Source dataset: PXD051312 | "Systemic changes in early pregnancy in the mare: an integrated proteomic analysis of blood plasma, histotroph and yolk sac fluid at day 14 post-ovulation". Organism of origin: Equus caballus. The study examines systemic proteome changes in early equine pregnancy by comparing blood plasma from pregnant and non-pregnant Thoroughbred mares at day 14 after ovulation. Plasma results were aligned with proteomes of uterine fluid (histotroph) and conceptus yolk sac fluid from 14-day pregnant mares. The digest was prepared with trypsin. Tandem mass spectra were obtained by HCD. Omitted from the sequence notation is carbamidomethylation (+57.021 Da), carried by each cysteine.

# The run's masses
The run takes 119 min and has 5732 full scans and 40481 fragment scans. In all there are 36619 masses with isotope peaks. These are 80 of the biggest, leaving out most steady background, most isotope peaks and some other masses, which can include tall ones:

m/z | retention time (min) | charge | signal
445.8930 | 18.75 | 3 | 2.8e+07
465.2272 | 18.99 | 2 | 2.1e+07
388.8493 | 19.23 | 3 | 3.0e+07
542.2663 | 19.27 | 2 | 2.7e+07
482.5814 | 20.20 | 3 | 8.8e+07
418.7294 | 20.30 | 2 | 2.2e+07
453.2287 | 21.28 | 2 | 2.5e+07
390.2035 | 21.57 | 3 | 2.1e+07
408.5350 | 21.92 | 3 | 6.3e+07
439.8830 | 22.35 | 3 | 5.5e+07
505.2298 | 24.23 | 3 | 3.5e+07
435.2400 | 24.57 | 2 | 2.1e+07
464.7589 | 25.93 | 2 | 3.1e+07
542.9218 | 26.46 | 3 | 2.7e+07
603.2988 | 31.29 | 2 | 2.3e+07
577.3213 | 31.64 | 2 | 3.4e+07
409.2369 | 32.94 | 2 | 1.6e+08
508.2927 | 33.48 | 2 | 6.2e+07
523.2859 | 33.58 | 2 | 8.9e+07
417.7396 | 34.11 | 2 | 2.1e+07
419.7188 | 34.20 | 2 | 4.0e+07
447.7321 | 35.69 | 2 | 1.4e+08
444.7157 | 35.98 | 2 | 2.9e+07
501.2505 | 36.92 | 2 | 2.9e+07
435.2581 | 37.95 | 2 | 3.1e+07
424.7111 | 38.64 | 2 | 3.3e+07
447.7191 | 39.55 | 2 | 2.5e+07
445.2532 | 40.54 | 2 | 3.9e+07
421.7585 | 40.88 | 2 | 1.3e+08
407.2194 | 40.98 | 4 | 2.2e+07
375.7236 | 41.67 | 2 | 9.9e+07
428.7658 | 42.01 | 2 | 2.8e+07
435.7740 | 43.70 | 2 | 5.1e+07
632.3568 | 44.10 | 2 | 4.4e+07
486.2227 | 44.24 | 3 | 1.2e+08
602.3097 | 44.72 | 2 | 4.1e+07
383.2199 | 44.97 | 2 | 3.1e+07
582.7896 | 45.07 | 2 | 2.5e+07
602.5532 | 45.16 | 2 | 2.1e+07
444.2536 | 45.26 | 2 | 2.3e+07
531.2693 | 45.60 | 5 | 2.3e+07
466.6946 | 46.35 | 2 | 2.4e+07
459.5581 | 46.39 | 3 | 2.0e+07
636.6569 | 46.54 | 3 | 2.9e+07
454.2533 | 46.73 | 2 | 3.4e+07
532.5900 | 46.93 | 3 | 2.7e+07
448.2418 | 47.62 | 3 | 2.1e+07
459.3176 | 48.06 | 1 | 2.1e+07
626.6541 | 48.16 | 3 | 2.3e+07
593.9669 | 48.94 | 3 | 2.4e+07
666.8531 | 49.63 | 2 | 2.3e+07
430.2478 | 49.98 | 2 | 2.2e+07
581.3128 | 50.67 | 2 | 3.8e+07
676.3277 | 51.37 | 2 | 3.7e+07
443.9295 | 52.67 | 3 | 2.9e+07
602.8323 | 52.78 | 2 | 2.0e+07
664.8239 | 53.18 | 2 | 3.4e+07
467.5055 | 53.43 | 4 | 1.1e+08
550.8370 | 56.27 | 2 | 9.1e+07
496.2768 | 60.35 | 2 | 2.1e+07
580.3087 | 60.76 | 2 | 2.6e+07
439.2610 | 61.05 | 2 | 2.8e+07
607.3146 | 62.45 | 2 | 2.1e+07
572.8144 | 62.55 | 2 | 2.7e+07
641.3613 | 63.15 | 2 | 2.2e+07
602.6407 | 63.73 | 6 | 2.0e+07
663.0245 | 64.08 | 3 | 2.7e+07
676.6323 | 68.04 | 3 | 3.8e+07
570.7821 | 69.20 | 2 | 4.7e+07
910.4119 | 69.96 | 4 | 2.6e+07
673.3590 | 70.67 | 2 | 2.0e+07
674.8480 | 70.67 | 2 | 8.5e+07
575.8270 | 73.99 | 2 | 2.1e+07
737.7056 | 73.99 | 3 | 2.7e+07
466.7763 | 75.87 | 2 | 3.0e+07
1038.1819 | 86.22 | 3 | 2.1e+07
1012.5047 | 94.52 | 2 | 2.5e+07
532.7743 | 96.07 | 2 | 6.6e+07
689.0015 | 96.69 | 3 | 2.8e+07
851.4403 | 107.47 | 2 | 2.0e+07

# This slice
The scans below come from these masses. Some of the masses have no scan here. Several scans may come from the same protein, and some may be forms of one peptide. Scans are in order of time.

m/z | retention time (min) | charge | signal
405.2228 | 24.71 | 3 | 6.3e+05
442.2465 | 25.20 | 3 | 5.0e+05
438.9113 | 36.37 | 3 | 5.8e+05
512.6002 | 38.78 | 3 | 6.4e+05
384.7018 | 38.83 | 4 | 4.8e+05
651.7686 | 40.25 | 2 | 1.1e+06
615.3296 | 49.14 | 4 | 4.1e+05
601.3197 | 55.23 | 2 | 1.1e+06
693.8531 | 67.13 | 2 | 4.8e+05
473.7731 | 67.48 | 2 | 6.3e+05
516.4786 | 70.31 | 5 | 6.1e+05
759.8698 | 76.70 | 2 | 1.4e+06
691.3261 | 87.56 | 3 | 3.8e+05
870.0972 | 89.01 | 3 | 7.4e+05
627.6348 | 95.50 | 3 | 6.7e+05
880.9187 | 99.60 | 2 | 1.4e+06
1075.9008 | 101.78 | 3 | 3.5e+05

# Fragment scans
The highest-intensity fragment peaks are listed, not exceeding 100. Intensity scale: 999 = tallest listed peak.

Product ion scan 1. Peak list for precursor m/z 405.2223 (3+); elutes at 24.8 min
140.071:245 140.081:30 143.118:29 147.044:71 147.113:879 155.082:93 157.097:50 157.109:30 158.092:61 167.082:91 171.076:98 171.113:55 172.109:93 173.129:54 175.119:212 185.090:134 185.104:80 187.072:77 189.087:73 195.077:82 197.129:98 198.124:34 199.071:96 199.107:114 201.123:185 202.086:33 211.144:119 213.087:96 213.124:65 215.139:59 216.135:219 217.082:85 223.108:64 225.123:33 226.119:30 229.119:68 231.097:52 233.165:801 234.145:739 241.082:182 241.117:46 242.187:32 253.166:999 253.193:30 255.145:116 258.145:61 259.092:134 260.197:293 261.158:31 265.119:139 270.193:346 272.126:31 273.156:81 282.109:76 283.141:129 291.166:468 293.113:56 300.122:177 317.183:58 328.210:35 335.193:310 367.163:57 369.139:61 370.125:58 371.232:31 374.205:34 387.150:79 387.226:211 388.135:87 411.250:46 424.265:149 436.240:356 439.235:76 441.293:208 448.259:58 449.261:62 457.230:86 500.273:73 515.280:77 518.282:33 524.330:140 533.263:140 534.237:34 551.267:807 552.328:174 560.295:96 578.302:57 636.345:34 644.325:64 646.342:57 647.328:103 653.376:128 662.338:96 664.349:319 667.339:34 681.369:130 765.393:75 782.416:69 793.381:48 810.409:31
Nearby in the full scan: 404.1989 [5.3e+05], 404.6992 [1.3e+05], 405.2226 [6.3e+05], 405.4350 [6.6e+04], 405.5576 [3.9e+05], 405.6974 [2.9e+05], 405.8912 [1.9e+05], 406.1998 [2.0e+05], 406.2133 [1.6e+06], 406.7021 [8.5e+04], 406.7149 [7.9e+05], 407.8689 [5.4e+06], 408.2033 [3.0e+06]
Leading candidate: IRPGQEELGSK
Confidence: high
From: Basigin (A0A3Q2GVR9)
Matched peaks: 147.113 y1, 175.119 b3-H2O^2+, 216.135 y2-H2O, 234.145 y2, 253.166 b2-NH3, 258.145 y5-H2O^2+, 270.193 b2, 273.156 y3-H2O, 283.141 y8^3+, 291.166 y3, 369.139 internal QEE-H2O, 387.150 internal QEE, 387.226 y4-NH3, 424.265 b4, 515.280 y5-H2O, 524.330 a5, 552.328 b5, 644.325 y6-H2O, 653.376 a6, 662.338 y6, 681.369 b6, 782.416 a7, 793.381 b7-NH3, 810.409 b7
Likely also present: FIDTTSK/2 at m/z 406.21, with 261.158 b2, 335.193 y3, 436.240 y4, 551.267 y5, 664.349 y6

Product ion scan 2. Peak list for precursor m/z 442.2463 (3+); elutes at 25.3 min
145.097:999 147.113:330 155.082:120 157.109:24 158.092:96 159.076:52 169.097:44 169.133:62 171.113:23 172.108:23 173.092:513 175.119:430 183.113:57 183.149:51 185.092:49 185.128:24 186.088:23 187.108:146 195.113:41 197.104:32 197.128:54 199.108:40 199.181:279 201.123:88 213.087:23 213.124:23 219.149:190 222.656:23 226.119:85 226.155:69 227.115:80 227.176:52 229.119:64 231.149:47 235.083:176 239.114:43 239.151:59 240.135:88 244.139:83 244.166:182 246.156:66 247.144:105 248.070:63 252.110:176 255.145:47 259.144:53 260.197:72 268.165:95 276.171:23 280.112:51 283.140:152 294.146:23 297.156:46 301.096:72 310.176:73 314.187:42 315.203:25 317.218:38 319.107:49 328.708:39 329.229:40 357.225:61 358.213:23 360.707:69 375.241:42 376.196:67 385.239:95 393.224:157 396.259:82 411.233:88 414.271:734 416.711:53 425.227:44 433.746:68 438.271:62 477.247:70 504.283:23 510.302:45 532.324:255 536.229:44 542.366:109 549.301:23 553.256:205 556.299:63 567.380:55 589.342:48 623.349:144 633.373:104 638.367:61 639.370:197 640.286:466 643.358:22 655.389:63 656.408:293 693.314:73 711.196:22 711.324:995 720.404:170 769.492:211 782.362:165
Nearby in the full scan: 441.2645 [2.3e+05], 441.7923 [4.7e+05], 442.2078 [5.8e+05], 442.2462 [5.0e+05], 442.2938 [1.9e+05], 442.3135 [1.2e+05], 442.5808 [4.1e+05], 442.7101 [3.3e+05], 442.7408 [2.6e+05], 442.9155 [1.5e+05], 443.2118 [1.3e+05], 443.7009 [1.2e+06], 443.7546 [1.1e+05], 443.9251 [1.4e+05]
Leading candidate: KFVETPGQKYK
Confidence: fairly high
From: La ribonucleoprotein (SSB, A0A9L0S4G1)
Matched peaks: 147.113 y1, 259.144 b2-NH3, 276.171 b2, 310.176 y2, 357.225 b3-H2O, 358.213 b3-NH3, 360.707 y6^2+, 375.241 b3, 411.233 y7^2+, 438.271 y3, 504.283 b4, 549.301 y4-NH3, 623.349 y5, 720.404 y6
Likely also present: TAASCFAR/2 at m/z 442.21, with 173.092 b2, 175.119 y1, 246.156 y2, 393.224 y3, 553.256 y4, 640.286 y5, 711.324 y6, 782.362 y7

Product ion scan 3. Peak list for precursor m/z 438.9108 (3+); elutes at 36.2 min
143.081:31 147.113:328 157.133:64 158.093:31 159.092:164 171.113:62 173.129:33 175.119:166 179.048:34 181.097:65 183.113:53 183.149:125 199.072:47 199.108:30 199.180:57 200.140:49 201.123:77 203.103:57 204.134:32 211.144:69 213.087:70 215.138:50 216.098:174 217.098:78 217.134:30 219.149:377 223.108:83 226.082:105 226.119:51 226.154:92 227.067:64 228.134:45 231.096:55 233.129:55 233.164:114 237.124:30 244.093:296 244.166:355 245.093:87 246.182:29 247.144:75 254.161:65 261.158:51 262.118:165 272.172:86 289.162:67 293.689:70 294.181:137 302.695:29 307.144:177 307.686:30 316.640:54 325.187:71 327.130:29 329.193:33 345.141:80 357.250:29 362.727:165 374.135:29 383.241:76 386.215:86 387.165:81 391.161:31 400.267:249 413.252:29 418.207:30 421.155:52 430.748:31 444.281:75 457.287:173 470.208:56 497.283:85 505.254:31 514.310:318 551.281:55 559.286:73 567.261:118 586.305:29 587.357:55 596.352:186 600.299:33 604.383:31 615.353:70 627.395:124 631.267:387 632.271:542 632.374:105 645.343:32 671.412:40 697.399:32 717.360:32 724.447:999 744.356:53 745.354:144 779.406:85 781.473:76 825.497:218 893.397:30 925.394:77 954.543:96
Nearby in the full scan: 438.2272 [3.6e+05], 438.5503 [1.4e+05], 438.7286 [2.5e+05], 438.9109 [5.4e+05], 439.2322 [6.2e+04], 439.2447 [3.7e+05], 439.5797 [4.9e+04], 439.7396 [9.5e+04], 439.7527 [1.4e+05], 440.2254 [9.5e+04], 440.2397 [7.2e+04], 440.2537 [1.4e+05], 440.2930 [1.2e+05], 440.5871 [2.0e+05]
Leading candidate: VFNETPINPRK
Confidence: high
From: Coatomer subunit gamma (COPG1, F7CY72)
Matched peaks: 147.113 y1, 219.149 a2, 247.144 b2, 325.187 internal PIN, 327.130 internal NET-H2O, 345.141 internal NET, 362.727 y6^2+, 383.241 y3-NH3, 391.161 internal FNE, 400.267 y3, 413.252 y7^2+, 497.283 y4-NH3, 514.310 y4, 627.395 y5, 724.447 y6, 825.497 y7, 954.543 y8

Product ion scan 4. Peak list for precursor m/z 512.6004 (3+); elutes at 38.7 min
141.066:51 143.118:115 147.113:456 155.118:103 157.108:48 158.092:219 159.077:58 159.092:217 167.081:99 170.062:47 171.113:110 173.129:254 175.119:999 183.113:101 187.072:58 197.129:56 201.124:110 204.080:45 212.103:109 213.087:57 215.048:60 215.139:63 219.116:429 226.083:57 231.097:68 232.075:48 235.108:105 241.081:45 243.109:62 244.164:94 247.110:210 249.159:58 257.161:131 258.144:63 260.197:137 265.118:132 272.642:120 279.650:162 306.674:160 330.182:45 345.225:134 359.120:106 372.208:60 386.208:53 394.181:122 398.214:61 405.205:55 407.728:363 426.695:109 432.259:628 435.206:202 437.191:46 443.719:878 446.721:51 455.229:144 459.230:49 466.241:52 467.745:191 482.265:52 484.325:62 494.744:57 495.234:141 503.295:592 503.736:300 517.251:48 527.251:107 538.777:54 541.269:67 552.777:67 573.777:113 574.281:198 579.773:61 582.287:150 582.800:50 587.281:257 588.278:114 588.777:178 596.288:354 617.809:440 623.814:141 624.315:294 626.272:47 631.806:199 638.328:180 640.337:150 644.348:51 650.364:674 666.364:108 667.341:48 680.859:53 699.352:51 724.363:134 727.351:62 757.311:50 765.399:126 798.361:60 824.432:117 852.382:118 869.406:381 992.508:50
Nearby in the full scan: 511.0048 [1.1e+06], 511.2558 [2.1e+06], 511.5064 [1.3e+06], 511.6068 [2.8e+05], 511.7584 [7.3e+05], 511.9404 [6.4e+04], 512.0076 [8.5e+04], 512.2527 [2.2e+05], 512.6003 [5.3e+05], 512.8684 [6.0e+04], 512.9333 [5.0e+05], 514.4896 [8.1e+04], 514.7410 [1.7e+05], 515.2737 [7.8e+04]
Leading candidate: ACRRLNDFASAVR
Confidence: high
From: Cytochrome c oxidase subunit 5A, mitochondrial (COX5A, A0A5F5Q1P8)
Matched peaks: 141.066 internal AS-H2O, 143.118 internal AV-CO, 157.108 y1-H2O, 158.092 y1-NH3, 159.077 internal AS, 171.113 internal AV, 175.119 y1, 204.080 a2, 232.075 b2, 257.161 y2-NH3, 258.144 internal SAV, 272.642 b4^2+, 345.225 y3, 386.208 b6^2+, 432.259 y4, 435.206 b7-NH3^2+, 443.719 b7^2+, 503.295 y5, 517.251 b8^2+, 527.251 b4-NH3, 552.777 b9^2+, 587.281 b10-H2O^2+, 596.288 b10^2+, 631.806 b11^2+, 640.337 b5-NH3, 644.348 y11-NH3^2+, 650.364 y6, 724.363 y12-NH3^2+, 765.399 y7, 869.406 b7-NH3, 992.508 y9

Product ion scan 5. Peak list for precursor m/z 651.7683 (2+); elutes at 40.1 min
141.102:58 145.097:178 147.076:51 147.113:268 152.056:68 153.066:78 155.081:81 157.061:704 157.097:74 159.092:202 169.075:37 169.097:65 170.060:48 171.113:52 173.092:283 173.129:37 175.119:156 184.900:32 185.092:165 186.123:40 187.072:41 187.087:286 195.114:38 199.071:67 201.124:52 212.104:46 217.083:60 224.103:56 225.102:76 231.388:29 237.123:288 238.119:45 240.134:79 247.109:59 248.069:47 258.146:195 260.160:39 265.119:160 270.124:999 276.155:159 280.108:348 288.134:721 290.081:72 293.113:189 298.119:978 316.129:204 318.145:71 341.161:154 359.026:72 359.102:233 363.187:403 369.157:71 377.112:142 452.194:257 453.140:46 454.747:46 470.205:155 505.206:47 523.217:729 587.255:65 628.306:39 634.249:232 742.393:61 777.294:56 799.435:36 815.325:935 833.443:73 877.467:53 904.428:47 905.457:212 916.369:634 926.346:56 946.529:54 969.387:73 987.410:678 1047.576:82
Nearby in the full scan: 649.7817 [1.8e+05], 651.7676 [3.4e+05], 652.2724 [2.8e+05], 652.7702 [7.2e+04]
Leading candidate: EWATYECSEK
Confidence: high
From: Sulfurtransferase (TSTD3, F6XRG6)
Matched peaks: 145.097 internal AT-CO, 147.113 y1, 155.081 internal AT-H2O, 159.092 imm(W), 173.092 internal AT, 199.071 internal SE-H2O, 217.083 internal SE, 237.123 internal TY-CO, 247.109 internal TY-H2O, 248.069 internal CS, 258.146 y2-H2O, 265.119 internal TY, 276.155 y2, 288.134 a2, 290.081 internal EC, 293.113 internal YE, 298.119 b2-H2O, 316.129 b2, 359.102 internal ECS-H2O, 363.187 y3, 369.157 b3-H2O, 377.112 internal ECS, 453.140 internal YEC, 470.205 b4-H2O, 505.206 y4-H2O, 523.217 y4, 634.249 y5-H2O, 815.325 y6, 916.369 y7, 987.410 y8

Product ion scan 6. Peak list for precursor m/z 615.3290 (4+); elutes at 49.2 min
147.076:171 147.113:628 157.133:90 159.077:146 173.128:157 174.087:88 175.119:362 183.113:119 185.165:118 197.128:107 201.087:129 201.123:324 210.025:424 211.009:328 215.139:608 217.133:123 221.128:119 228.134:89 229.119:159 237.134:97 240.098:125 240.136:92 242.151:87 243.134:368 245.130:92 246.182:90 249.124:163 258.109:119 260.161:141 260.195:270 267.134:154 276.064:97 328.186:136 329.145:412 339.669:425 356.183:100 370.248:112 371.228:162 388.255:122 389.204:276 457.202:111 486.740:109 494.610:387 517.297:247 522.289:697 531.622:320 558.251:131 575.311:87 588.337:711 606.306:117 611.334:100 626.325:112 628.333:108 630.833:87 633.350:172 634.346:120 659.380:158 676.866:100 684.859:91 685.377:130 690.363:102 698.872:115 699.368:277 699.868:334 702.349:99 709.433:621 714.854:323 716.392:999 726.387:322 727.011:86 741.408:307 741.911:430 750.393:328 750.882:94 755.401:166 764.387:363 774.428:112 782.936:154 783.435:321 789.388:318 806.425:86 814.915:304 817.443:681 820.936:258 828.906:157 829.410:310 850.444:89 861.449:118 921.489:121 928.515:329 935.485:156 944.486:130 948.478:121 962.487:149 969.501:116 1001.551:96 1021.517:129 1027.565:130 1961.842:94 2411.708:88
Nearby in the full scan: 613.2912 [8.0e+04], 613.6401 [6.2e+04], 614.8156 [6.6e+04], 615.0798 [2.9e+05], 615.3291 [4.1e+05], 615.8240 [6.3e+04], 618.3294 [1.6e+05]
Leading candidate: LEEQRPERVKPFMTGAAEQIK selected as M+1
Confidence: high
From: Translationally-controlled tumor protein (TPT1, A0A5F5Q2I3)
Matched peaks: 147.113 y1, 215.139 a2, 243.134 b2, 260.195 y2, 329.145 internal AEQ, 371.228 y3-NH3, 388.255 y3, 517.297 y4, 522.289 y18^4+, 588.337 y5, 633.350 b10^2+, 659.380 y6, 699.368 y7-NH3, 716.392 y7, 755.401 b12^2+, 817.443 y8, 820.936 b13^2+, 935.485 b16^2+, 948.478 y9, 962.487 b17-NH3^2+, 1021.517 b8-NH3

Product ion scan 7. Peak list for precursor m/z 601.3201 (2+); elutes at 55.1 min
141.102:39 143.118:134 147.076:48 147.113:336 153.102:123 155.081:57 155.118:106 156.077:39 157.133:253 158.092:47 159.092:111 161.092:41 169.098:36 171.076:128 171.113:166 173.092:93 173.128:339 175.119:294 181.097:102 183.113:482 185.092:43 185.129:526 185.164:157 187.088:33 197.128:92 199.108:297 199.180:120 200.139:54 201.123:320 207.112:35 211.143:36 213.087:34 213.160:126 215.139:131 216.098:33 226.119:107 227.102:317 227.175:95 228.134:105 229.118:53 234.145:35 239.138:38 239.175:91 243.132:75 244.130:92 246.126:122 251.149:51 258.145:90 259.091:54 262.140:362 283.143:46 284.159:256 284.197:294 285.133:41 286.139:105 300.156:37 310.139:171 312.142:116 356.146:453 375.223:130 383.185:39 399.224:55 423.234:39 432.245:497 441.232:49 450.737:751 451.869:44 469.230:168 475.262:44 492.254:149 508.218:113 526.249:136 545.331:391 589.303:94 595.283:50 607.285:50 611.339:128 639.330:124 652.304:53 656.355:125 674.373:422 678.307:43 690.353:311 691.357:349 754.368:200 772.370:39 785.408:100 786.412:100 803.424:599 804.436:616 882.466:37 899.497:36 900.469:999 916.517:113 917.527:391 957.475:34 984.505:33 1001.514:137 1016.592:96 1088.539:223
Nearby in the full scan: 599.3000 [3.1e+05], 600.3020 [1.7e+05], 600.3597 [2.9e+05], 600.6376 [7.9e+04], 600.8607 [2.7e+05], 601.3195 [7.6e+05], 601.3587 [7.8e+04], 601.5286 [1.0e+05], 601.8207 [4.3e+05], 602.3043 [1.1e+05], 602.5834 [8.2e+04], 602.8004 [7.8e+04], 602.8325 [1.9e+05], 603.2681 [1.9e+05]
Leading candidate: ISTPEELGLDK
Confidence: high
From: Cytochrome c oxidase subunit 5A, mitochondrial (COX5A, A0A5F5Q1P8)
Matched peaks: 143.118 internal LG-CO, 147.113 y1, 171.113 internal LG, 173.128 a2, 181.097 internal TP-H2O, 183.113 b2-H2O, 199.108 internal TP, 201.123 b2, 215.139 internal EL-CO, 227.102 internal PE, 229.118 internal LD, 243.132 internal EL, 244.130 y2-H2O, 259.091 internal EE, 262.140 y2, 284.159 b3-H2O, 284.197 internal LGL, 286.139 internal STP, 300.156 internal ELG, 356.146 internal PEE, 375.223 y3, 399.224 b4, 432.245 y4, 450.737 y8^2+, 469.230 internal PEEL, 492.254 y9-H2O^2+, 526.249 internal PEELG, 545.331 y5, 639.330 internal PEELGL, 656.355 y6-H2O, 674.373 y6, 785.408 y7-H2O, 786.412 y7-H2O isotope, 882.466 y8-H2O, 900.469 y8, 1001.514 y9, 1088.539 y10

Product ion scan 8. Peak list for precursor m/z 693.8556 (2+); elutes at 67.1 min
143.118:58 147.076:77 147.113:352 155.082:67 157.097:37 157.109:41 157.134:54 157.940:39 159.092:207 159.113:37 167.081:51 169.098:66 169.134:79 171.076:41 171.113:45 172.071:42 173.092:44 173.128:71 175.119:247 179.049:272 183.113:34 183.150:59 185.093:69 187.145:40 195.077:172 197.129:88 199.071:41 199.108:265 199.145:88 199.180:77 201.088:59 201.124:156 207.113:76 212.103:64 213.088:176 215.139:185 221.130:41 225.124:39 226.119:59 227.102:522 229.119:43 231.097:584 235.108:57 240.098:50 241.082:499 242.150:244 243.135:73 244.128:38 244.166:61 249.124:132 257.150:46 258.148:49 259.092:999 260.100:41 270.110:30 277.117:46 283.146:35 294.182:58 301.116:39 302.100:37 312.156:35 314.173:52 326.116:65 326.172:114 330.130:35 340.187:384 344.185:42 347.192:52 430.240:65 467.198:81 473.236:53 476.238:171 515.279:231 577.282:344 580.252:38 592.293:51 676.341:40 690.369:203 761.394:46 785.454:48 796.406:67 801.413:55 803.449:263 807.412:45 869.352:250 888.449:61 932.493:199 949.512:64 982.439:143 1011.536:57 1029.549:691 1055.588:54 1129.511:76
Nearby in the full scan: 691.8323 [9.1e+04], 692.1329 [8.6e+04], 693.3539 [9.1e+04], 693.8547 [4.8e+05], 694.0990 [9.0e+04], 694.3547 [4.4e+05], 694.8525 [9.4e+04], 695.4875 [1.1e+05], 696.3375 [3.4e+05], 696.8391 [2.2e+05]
Leading candidate: EEVPELLTEAEK
Confidence: high
From: Bifunctional purine biosynthesis protein ATIC (ATIC, F7C555)
Matched peaks: 147.113 y1, 169.134 internal VP-CO, 173.092 internal EA-CO, 187.145 internal LT-CO, 197.129 internal VP, 199.108 internal PE-CO, 201.088 internal EA, 201.124 internal EV-CO, 215.139 internal LT, 225.124 internal EL-H2O, 227.102 internal PE, 229.119 internal EV, 231.097 a2, 241.082 b2-H2O, 243.135 internal EL, 258.148 y2-H2O, 259.092 b2, 326.172 internal EVP, 330.130 internal EAE, 340.187 internal PEL, 347.192 y3, 476.238 y4, 515.279 y9^2+, 577.282 y5, 690.369 y6, 803.449 y7, 932.493 y8, 1011.536 y9-H2O, 1029.549 y9

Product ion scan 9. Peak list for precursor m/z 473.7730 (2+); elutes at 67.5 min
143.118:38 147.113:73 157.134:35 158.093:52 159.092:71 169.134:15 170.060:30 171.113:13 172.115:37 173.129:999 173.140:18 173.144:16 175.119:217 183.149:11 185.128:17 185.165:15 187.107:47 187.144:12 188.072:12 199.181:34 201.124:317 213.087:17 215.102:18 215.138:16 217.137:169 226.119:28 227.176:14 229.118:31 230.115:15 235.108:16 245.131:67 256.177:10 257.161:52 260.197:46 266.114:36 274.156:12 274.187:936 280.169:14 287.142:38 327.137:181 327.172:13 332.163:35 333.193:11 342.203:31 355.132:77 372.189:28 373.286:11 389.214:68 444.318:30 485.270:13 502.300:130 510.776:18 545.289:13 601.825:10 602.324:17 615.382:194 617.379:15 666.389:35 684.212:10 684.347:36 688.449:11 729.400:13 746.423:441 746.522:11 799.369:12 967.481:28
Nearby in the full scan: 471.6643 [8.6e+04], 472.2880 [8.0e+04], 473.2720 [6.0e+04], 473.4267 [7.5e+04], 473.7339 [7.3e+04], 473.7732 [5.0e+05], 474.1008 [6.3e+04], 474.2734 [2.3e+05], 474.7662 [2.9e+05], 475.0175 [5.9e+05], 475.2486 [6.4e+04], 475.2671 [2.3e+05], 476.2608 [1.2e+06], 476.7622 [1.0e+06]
Leading candidate: SIMLIDVR
Confidence: high
From: Sulfurtransferase (TSTD3, F6XRG6)
Matched peaks: 158.093 y1-NH3, 173.129 a2, 175.119 y1, 187.107 internal DV-CO, 199.181 internal LI-CO, 201.124 b2, 215.102 internal DV, 217.137 internal IM-CO, 227.176 internal LI, 229.118 internal ID, 245.131 internal IM, 256.177 y2-H2O, 257.161 y2-NH3, 274.187 y2, 332.163 b3, 342.203 internal LID, 372.189 y3-NH3, 389.214 y3, 485.270 y4-NH3, 502.300 y4, 615.382 y5, 729.400 y6-NH3, 746.423 y6

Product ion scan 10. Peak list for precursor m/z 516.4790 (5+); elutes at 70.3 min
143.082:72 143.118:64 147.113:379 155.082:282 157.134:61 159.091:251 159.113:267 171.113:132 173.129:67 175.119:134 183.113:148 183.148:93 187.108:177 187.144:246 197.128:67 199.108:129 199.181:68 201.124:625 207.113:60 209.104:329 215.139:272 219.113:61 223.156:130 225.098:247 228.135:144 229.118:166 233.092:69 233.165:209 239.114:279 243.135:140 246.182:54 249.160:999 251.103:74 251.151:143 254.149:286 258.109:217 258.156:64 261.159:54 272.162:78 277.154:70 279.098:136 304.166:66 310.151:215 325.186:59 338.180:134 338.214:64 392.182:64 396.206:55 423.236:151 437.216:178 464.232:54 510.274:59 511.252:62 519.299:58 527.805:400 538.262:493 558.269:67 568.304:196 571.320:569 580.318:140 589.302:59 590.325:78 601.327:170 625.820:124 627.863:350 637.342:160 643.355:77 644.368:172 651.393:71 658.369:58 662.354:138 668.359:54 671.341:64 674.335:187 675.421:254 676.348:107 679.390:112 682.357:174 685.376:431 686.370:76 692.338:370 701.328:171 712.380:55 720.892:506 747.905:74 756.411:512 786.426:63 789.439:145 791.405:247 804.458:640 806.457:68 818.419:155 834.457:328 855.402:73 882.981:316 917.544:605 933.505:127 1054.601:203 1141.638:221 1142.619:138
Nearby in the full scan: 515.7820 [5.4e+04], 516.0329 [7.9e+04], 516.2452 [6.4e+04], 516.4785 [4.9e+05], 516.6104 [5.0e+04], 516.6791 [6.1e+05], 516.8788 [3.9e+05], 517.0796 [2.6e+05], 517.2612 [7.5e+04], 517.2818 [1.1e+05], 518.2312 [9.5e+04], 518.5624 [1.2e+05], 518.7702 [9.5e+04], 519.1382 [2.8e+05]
Leading candidate: no reliable match

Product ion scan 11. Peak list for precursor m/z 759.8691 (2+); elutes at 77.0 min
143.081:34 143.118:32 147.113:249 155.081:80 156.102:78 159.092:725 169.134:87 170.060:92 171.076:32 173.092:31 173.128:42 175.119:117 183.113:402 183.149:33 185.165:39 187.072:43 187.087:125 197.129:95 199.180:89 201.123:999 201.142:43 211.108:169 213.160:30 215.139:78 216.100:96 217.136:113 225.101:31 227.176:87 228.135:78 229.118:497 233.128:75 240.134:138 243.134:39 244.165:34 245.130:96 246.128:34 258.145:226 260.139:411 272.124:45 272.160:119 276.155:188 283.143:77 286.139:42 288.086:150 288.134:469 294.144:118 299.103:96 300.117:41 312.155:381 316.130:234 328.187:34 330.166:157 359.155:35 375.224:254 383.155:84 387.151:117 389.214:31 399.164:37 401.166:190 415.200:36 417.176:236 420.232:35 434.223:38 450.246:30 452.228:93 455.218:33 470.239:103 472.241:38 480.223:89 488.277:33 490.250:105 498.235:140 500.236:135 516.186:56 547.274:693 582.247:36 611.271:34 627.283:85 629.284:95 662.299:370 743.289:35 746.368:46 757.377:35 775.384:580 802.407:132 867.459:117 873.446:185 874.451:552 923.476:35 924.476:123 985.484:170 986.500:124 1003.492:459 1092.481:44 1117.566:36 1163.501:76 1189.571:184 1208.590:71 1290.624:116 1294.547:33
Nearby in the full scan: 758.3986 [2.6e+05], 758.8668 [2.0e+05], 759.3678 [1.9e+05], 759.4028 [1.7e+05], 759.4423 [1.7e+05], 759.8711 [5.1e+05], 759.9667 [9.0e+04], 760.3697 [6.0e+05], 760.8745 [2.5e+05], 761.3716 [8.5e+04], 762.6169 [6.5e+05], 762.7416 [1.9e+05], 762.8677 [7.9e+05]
Leading candidate: EVTWEVLDGDVEK
Confidence: high
From: La ribonucleoprotein (SSB, A0A9L0S4G1)
Matched peaks: 147.113 y1, 159.092 imm(W), 185.165 internal VL-CO, 201.123 a2, 211.108 b2-H2O, 213.160 internal VL, 229.118 b2, 258.145 y2-H2O, 260.139 internal TW-CO, 272.124 internal GDV, 276.155 y2, 286.139 internal LDG, 288.134 internal TW, 312.155 b3-H2O, 316.130 internal WE, 328.187 internal VLD, 330.166 b3, 375.224 y3, 387.151 internal DGDV, 399.164 internal TWE-H2O, 401.166 internal LDGD, 415.200 internal WEV, 417.176 internal TWE, 472.241 y4-H2O, 490.250 y4, 498.235 b4-H2O, 547.274 y5, 627.283 b5-H2O, 662.299 y6, 757.377 y7-H2O, 775.384 y7, 874.451 y8, 985.484 y9-H2O, 1003.492 y9, 1189.571 y10, 1290.624 y11

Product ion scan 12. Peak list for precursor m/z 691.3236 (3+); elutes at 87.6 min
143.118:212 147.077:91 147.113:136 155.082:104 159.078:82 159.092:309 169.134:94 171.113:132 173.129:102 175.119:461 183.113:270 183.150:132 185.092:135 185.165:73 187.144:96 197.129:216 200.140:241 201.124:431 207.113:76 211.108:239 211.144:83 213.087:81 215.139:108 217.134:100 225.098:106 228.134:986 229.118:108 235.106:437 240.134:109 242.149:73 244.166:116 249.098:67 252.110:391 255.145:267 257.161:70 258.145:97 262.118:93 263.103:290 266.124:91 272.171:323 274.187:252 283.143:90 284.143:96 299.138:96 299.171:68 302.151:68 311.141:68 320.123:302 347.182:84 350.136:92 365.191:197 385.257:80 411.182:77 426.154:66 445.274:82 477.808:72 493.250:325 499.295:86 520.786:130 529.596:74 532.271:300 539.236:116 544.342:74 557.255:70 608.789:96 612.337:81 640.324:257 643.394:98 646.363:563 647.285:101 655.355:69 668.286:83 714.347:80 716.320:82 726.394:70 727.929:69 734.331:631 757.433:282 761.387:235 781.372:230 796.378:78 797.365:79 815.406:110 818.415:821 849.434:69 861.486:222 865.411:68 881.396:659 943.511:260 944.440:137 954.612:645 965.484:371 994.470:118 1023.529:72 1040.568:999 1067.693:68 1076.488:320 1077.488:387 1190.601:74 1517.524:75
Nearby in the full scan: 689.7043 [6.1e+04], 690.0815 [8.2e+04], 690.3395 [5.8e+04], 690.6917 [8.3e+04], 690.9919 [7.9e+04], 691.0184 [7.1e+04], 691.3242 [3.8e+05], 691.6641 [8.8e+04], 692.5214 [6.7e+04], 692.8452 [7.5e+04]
Leading candidate: ICHQIEYYFGDFNLPR
Confidence: fairly high
From: La ribonucleoprotein (SSB, A0A9L0S4G1)
Matched peaks: 175.119 y1, 255.145 y2-NH3, 272.171 y2, 320.123 internal FGD, 385.257 y3, 411.182 b3, 426.154 internal CHQ, 499.295 y4, 539.236 b4, 646.363 y5, 647.285 b10-H2O^2+, 761.387 y6, 781.372 b6, 818.415 y7, 944.440 b7, 965.484 y8

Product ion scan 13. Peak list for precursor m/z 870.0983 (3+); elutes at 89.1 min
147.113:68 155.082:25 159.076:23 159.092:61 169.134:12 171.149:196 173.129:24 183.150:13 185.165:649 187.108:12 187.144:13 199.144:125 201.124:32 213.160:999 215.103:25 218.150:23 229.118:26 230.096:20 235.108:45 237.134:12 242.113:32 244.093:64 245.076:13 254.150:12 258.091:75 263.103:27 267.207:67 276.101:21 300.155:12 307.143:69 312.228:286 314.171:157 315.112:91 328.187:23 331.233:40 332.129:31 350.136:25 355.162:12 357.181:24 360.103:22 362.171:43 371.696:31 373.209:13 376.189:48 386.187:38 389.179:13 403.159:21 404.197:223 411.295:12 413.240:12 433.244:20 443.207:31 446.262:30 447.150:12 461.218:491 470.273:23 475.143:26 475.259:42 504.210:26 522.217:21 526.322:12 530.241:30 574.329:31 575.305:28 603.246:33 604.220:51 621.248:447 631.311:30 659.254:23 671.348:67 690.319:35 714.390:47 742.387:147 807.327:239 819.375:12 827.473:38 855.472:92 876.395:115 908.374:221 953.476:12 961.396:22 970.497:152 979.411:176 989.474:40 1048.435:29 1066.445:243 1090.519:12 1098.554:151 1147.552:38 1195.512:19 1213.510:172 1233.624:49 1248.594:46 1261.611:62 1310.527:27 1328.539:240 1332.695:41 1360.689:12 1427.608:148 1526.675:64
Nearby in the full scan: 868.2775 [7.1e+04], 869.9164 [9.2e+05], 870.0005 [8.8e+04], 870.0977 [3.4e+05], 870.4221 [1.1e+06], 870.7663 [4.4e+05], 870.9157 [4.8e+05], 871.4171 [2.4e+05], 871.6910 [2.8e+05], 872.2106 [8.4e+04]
Leading candidate: RAEISNAIDQYVTGTIGEDEDLAK
Confidence: high
From: Bifunctional purine biosynthesis protein ATIC (ATIC, F7C555)
Matched peaks: 147.113 y1, 201.124 y2-NH3, 218.150 y2, 331.233 y3, 371.696 b7^2+, 446.262 y4, 470.273 b4, 575.305 y5, 631.311 b11^2+, 671.348 b6, 714.390 a7, 742.387 b7, 819.375 y7, 827.473 a8, 855.472 b8, 876.395 y8, 953.476 b9-NH3, 970.497 b9, 989.474 y9, 1090.519 y10, 1098.554 b10, 1147.552 y11, 1233.624 a11, 1248.594 y12, 1261.611 b11, 1332.695 a12, 1360.689 b12
Likely also present: LVVVDFSATWCGPCK/2 at m/z 869.92, with 213.160 b2, 307.143 y2, 312.228 b3, 404.197 y3, 411.295 b4, 461.218 y4, 526.322 b5, 621.248 y5, 807.327 y6, 908.374 y7, 979.411 y8, 1066.445 y9, 1213.510 y10, 1328.539 y11, 1427.608 y12, 1526.675 y13

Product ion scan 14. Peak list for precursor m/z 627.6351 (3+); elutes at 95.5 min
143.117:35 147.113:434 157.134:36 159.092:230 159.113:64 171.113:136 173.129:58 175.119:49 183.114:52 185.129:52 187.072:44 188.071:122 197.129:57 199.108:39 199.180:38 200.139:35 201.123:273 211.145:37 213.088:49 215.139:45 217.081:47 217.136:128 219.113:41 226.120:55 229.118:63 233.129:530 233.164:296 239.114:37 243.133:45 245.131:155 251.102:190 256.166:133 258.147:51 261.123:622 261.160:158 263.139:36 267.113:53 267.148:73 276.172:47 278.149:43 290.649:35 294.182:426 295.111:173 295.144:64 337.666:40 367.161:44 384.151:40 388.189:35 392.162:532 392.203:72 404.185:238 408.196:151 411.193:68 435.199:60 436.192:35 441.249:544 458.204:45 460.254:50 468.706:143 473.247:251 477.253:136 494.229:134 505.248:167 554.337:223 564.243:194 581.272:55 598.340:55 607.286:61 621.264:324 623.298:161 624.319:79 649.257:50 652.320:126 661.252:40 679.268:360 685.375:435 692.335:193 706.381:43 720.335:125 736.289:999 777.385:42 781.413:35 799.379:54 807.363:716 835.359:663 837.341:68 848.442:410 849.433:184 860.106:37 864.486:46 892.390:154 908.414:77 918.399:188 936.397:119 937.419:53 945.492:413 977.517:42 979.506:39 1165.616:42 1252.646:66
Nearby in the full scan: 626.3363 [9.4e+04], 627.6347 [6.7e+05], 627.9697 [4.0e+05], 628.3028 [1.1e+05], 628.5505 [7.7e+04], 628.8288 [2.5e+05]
Leading candidate: DYREDGVTPYMIFFK
Confidence: high
From: Translationally-controlled tumor protein (TPT1, A0A5F5Q2I3)
Matched peaks: 147.113 y1, 171.113 internal TP-CO, 173.129 internal VT-CO, 183.114 internal VT-H2O, 199.108 internal TP, 201.123 internal VT, 217.136 internal MI-CO, 233.129 internal PY-CO, 233.164 internal IF-CO, 245.131 internal MI, 251.102 a2, 258.147 internal GVT, 261.123 internal PY, 261.160 internal IF, 267.148 internal FF-CO, 276.172 y2-H2O, 294.182 y2, 295.111 internal YM, 295.144 internal FF, 392.162 internal PYM, 392.203 internal MIF, 408.196 internal YMI, 435.199 b3, 441.249 y3, 468.706 b8^2+, 473.247 y7^2+, 505.248 internal PYMI, 554.337 y4, 564.243 b4, 652.320 internal PYMIF, 661.252 b5-H2O, 679.268 b5, 685.375 y5, 736.289 b6, 807.363 a7, 835.359 b7, 848.442 y6, 908.414 a8, 918.399 b8-H2O, 936.397 b8, 945.492 y7

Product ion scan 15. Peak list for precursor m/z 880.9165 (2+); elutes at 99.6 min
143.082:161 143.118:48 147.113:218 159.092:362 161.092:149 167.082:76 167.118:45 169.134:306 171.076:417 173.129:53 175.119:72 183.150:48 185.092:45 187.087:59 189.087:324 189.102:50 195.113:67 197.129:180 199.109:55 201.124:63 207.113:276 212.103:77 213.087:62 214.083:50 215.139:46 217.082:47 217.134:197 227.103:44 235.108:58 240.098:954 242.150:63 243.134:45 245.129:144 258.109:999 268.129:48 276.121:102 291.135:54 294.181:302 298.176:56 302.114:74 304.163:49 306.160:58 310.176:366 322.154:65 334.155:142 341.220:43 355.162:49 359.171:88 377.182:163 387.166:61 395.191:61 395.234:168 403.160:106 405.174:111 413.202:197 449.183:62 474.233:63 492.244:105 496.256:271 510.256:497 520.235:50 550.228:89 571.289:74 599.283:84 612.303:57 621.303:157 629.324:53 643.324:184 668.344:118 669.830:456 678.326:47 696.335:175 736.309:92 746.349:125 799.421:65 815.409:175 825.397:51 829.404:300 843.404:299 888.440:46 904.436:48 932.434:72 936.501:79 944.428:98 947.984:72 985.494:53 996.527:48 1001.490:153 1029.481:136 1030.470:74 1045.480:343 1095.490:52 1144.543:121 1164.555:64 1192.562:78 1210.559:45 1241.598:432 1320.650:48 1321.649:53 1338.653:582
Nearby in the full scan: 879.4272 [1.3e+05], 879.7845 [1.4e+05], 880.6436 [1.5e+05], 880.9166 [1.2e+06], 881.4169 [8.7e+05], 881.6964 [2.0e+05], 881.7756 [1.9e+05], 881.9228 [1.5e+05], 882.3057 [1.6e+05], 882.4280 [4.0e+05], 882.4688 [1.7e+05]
Leading candidate: STSFPPVTDWFWYK
Confidence: high
From: Basigin (A0A3Q2GVR9)
Matched peaks: 147.113 y1, 159.092 imm(W), 161.092 a2, 167.118 internal PP-CO, 169.134 internal PV-CO, 171.076 b2-H2O, 173.129 internal VT-CO, 189.087 b2, 195.113 internal PP, 197.129 internal PV, 201.124 internal VT, 207.113 internal SF-CO, 217.082 internal TD, 217.134 internal FP-CO, 235.108 internal SF, 245.129 internal FP, 258.109 b3-H2O, 276.121 b3, 294.181 internal PPV, 298.176 internal PVT, 302.114 internal DW, 306.160 internal WF-CO, 310.176 y2, 334.155 internal WF, 403.160 internal TDW, 405.174 b4-H2O, 413.202 internal PVTD, 449.183 internal DWF, 492.244 a5, 496.256 y3, 510.256 internal PPVTD, 520.235 b5, 550.228 internal TDWF, 599.283 b6-H2O, 612.303 y9-H2O^2+, 621.303 y9^2+, 643.324 y4, 669.830 y10^2+, 696.335 internal PPVTDW, 746.349 internal PVTDWF, 829.404 y5, 904.436 a9, 932.434 b9, 944.428 y6, 1045.480 y7, 1144.543 y8, 1241.598 y9, 1320.650 y10-H2O, 1321.649 y10-H2O isotope, 1338.653 y10

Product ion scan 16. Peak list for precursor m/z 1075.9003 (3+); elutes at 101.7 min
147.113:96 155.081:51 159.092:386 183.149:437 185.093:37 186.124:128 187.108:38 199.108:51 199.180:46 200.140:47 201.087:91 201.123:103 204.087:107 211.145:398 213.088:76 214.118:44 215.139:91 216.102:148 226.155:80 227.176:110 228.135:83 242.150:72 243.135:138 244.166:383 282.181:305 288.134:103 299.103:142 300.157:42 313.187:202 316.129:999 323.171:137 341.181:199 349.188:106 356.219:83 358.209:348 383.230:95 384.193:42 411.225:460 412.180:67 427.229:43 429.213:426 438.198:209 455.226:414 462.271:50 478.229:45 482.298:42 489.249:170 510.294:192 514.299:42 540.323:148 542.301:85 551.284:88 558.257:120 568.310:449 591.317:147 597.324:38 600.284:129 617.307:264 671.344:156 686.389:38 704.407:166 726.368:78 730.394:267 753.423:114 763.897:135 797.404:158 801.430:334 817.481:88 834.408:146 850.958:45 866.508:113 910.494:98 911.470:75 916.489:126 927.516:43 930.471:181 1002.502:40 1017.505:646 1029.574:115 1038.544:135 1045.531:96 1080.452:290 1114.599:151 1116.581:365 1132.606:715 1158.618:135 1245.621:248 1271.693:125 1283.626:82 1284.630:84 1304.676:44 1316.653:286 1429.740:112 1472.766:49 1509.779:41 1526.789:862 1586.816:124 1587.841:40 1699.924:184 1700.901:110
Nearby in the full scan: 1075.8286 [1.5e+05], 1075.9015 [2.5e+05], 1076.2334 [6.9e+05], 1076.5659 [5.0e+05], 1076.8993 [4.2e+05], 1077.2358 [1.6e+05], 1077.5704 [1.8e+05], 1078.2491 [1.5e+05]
Leading candidate: WEILEYGKIPGSVNIPLAEVSEALQMNPK
Confidence: high
From: Sulfurtransferase (TSTD3, F6XRG6)
Matched peaks: 147.113 y1, 155.081 internal PG, 159.092 imm(W), 183.149 internal IP-CO, 186.124 internal GK, 187.108 internal SV, 199.180 internal IL-CO, 200.140 internal NI-CO, 201.087 internal AE, 211.145 internal IP, 214.118 internal VN, 215.139 internal EI-CO, 226.155 y2-H2O, 227.176 internal IL, 228.135 internal NI, 242.150 internal LQ, 243.135 internal EI, 244.166 y2, 282.181 internal PLA, 288.134 a2, 300.157 internal AEV, 313.187 internal ALQ, 316.129 b2, 341.181 y3-NH3, 349.188 internal YGK, 356.219 internal EIL, 358.209 y3, 411.225 internal PLAE, 429.213 b3, 455.226 internal PGSVN, 462.271 internal YGKI, 478.229 internal EYGK, 489.249 y4, 510.294 internal PLAEV, 514.299 a4, 542.301 b4, 568.310 internal PGSVNI, 597.324 internal PLAEVS, 600.284 y5-NH3, 617.307 y5, 671.344 b5, 730.394 y6, 763.897 y14^2+, 801.430 y7, 834.408 b6, 930.471 y8, 1002.502 b8-NH3, 1017.505 y9, 1038.544 y20-H2O^2+, 1114.599 b9-H2O, 1116.581 y10, 1132.606 b9, 1245.621 y11, 1316.653 y12, 1429.740 y13, 1472.766 b13, 1509.779 y14-NH3, 1526.789 y14, 1586.816 b14, 1699.924 b15

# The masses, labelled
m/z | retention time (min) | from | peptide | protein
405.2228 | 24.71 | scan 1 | IRPGQEELGSK | Basigin (A0A3Q2GVR9)
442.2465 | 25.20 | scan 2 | KFVETPGQKYK | SSB
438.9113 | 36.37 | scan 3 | VFNETPINPRK | COPG1
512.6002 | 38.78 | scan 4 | ACRRLNDFASAVR | COX5A
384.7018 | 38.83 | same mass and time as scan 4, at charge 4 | ACRRLNDFASAVR | COX5A
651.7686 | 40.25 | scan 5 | EWATYECSEK | TSTD3
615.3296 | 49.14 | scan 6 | LEEQRPERVKPFMTGAAEQIK selected as M+1 | TPT1
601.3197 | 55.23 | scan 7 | ISTPEELGLDK | COX5A
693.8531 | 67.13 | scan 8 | EEVPELLTEAEK | ATIC
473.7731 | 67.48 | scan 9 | SIMLIDVR | TSTD3
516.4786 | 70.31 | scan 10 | unassigned | -
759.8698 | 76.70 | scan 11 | EVTWEVLDGDVEK | SSB
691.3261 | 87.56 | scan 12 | ICHQIEYYFGDFNLPR | SSB
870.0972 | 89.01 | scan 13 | RAEISNAIDQYVTGTIGEDEDLAK | ATIC
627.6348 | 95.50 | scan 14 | DYREDGVTPYMIFFK | TPT1
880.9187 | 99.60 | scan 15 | STSFPPVTDWFWYK | Basigin (A0A3Q2GVR9)
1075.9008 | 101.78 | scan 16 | WEILEYGKIPGSVNIPLAEVSEALQMNPK | TSTD3

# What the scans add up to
- Scans 1 and 15: 2 peptides of Basigin (A0A3Q2GVR9). These scans cover residues 48-58 and 152-165 of its 293 residues.
- Scans 2, 11 and 12: 3 peptides of La ribonucleoprotein (SSB, A0A9L0S4G1). These scans cover residues 28-43, 177-187 and 311-323 of its 416 residues.
- Scans 4 and 7: 2 peptides of Cytochrome c oxidase subunit 5A, mitochondrial (COX5A, A0A5F5Q1P8). These scans cover residues 58-70 and 102-112 of its 113 residues.
- Scans 5, 9 and 16: 3 peptides of Sulfurtransferase (TSTD3, F6XRG6). These scans cover residues 97-104, 107-135 and 186-195 of its 199 residues.
- Scans 6 and 14: 2 peptides of Translationally-controlled tumor protein (TPT1, A0A5F5Q2I3). These scans cover residues 103-123 and 150-164 of its 198 residues.
- Scans 8 and 13: 2 peptides of Bifunctional purine biosynthesis protein ATIC (ATIC, F7C555). These scans cover residues 484-507 and 513-524 of its 618 residues.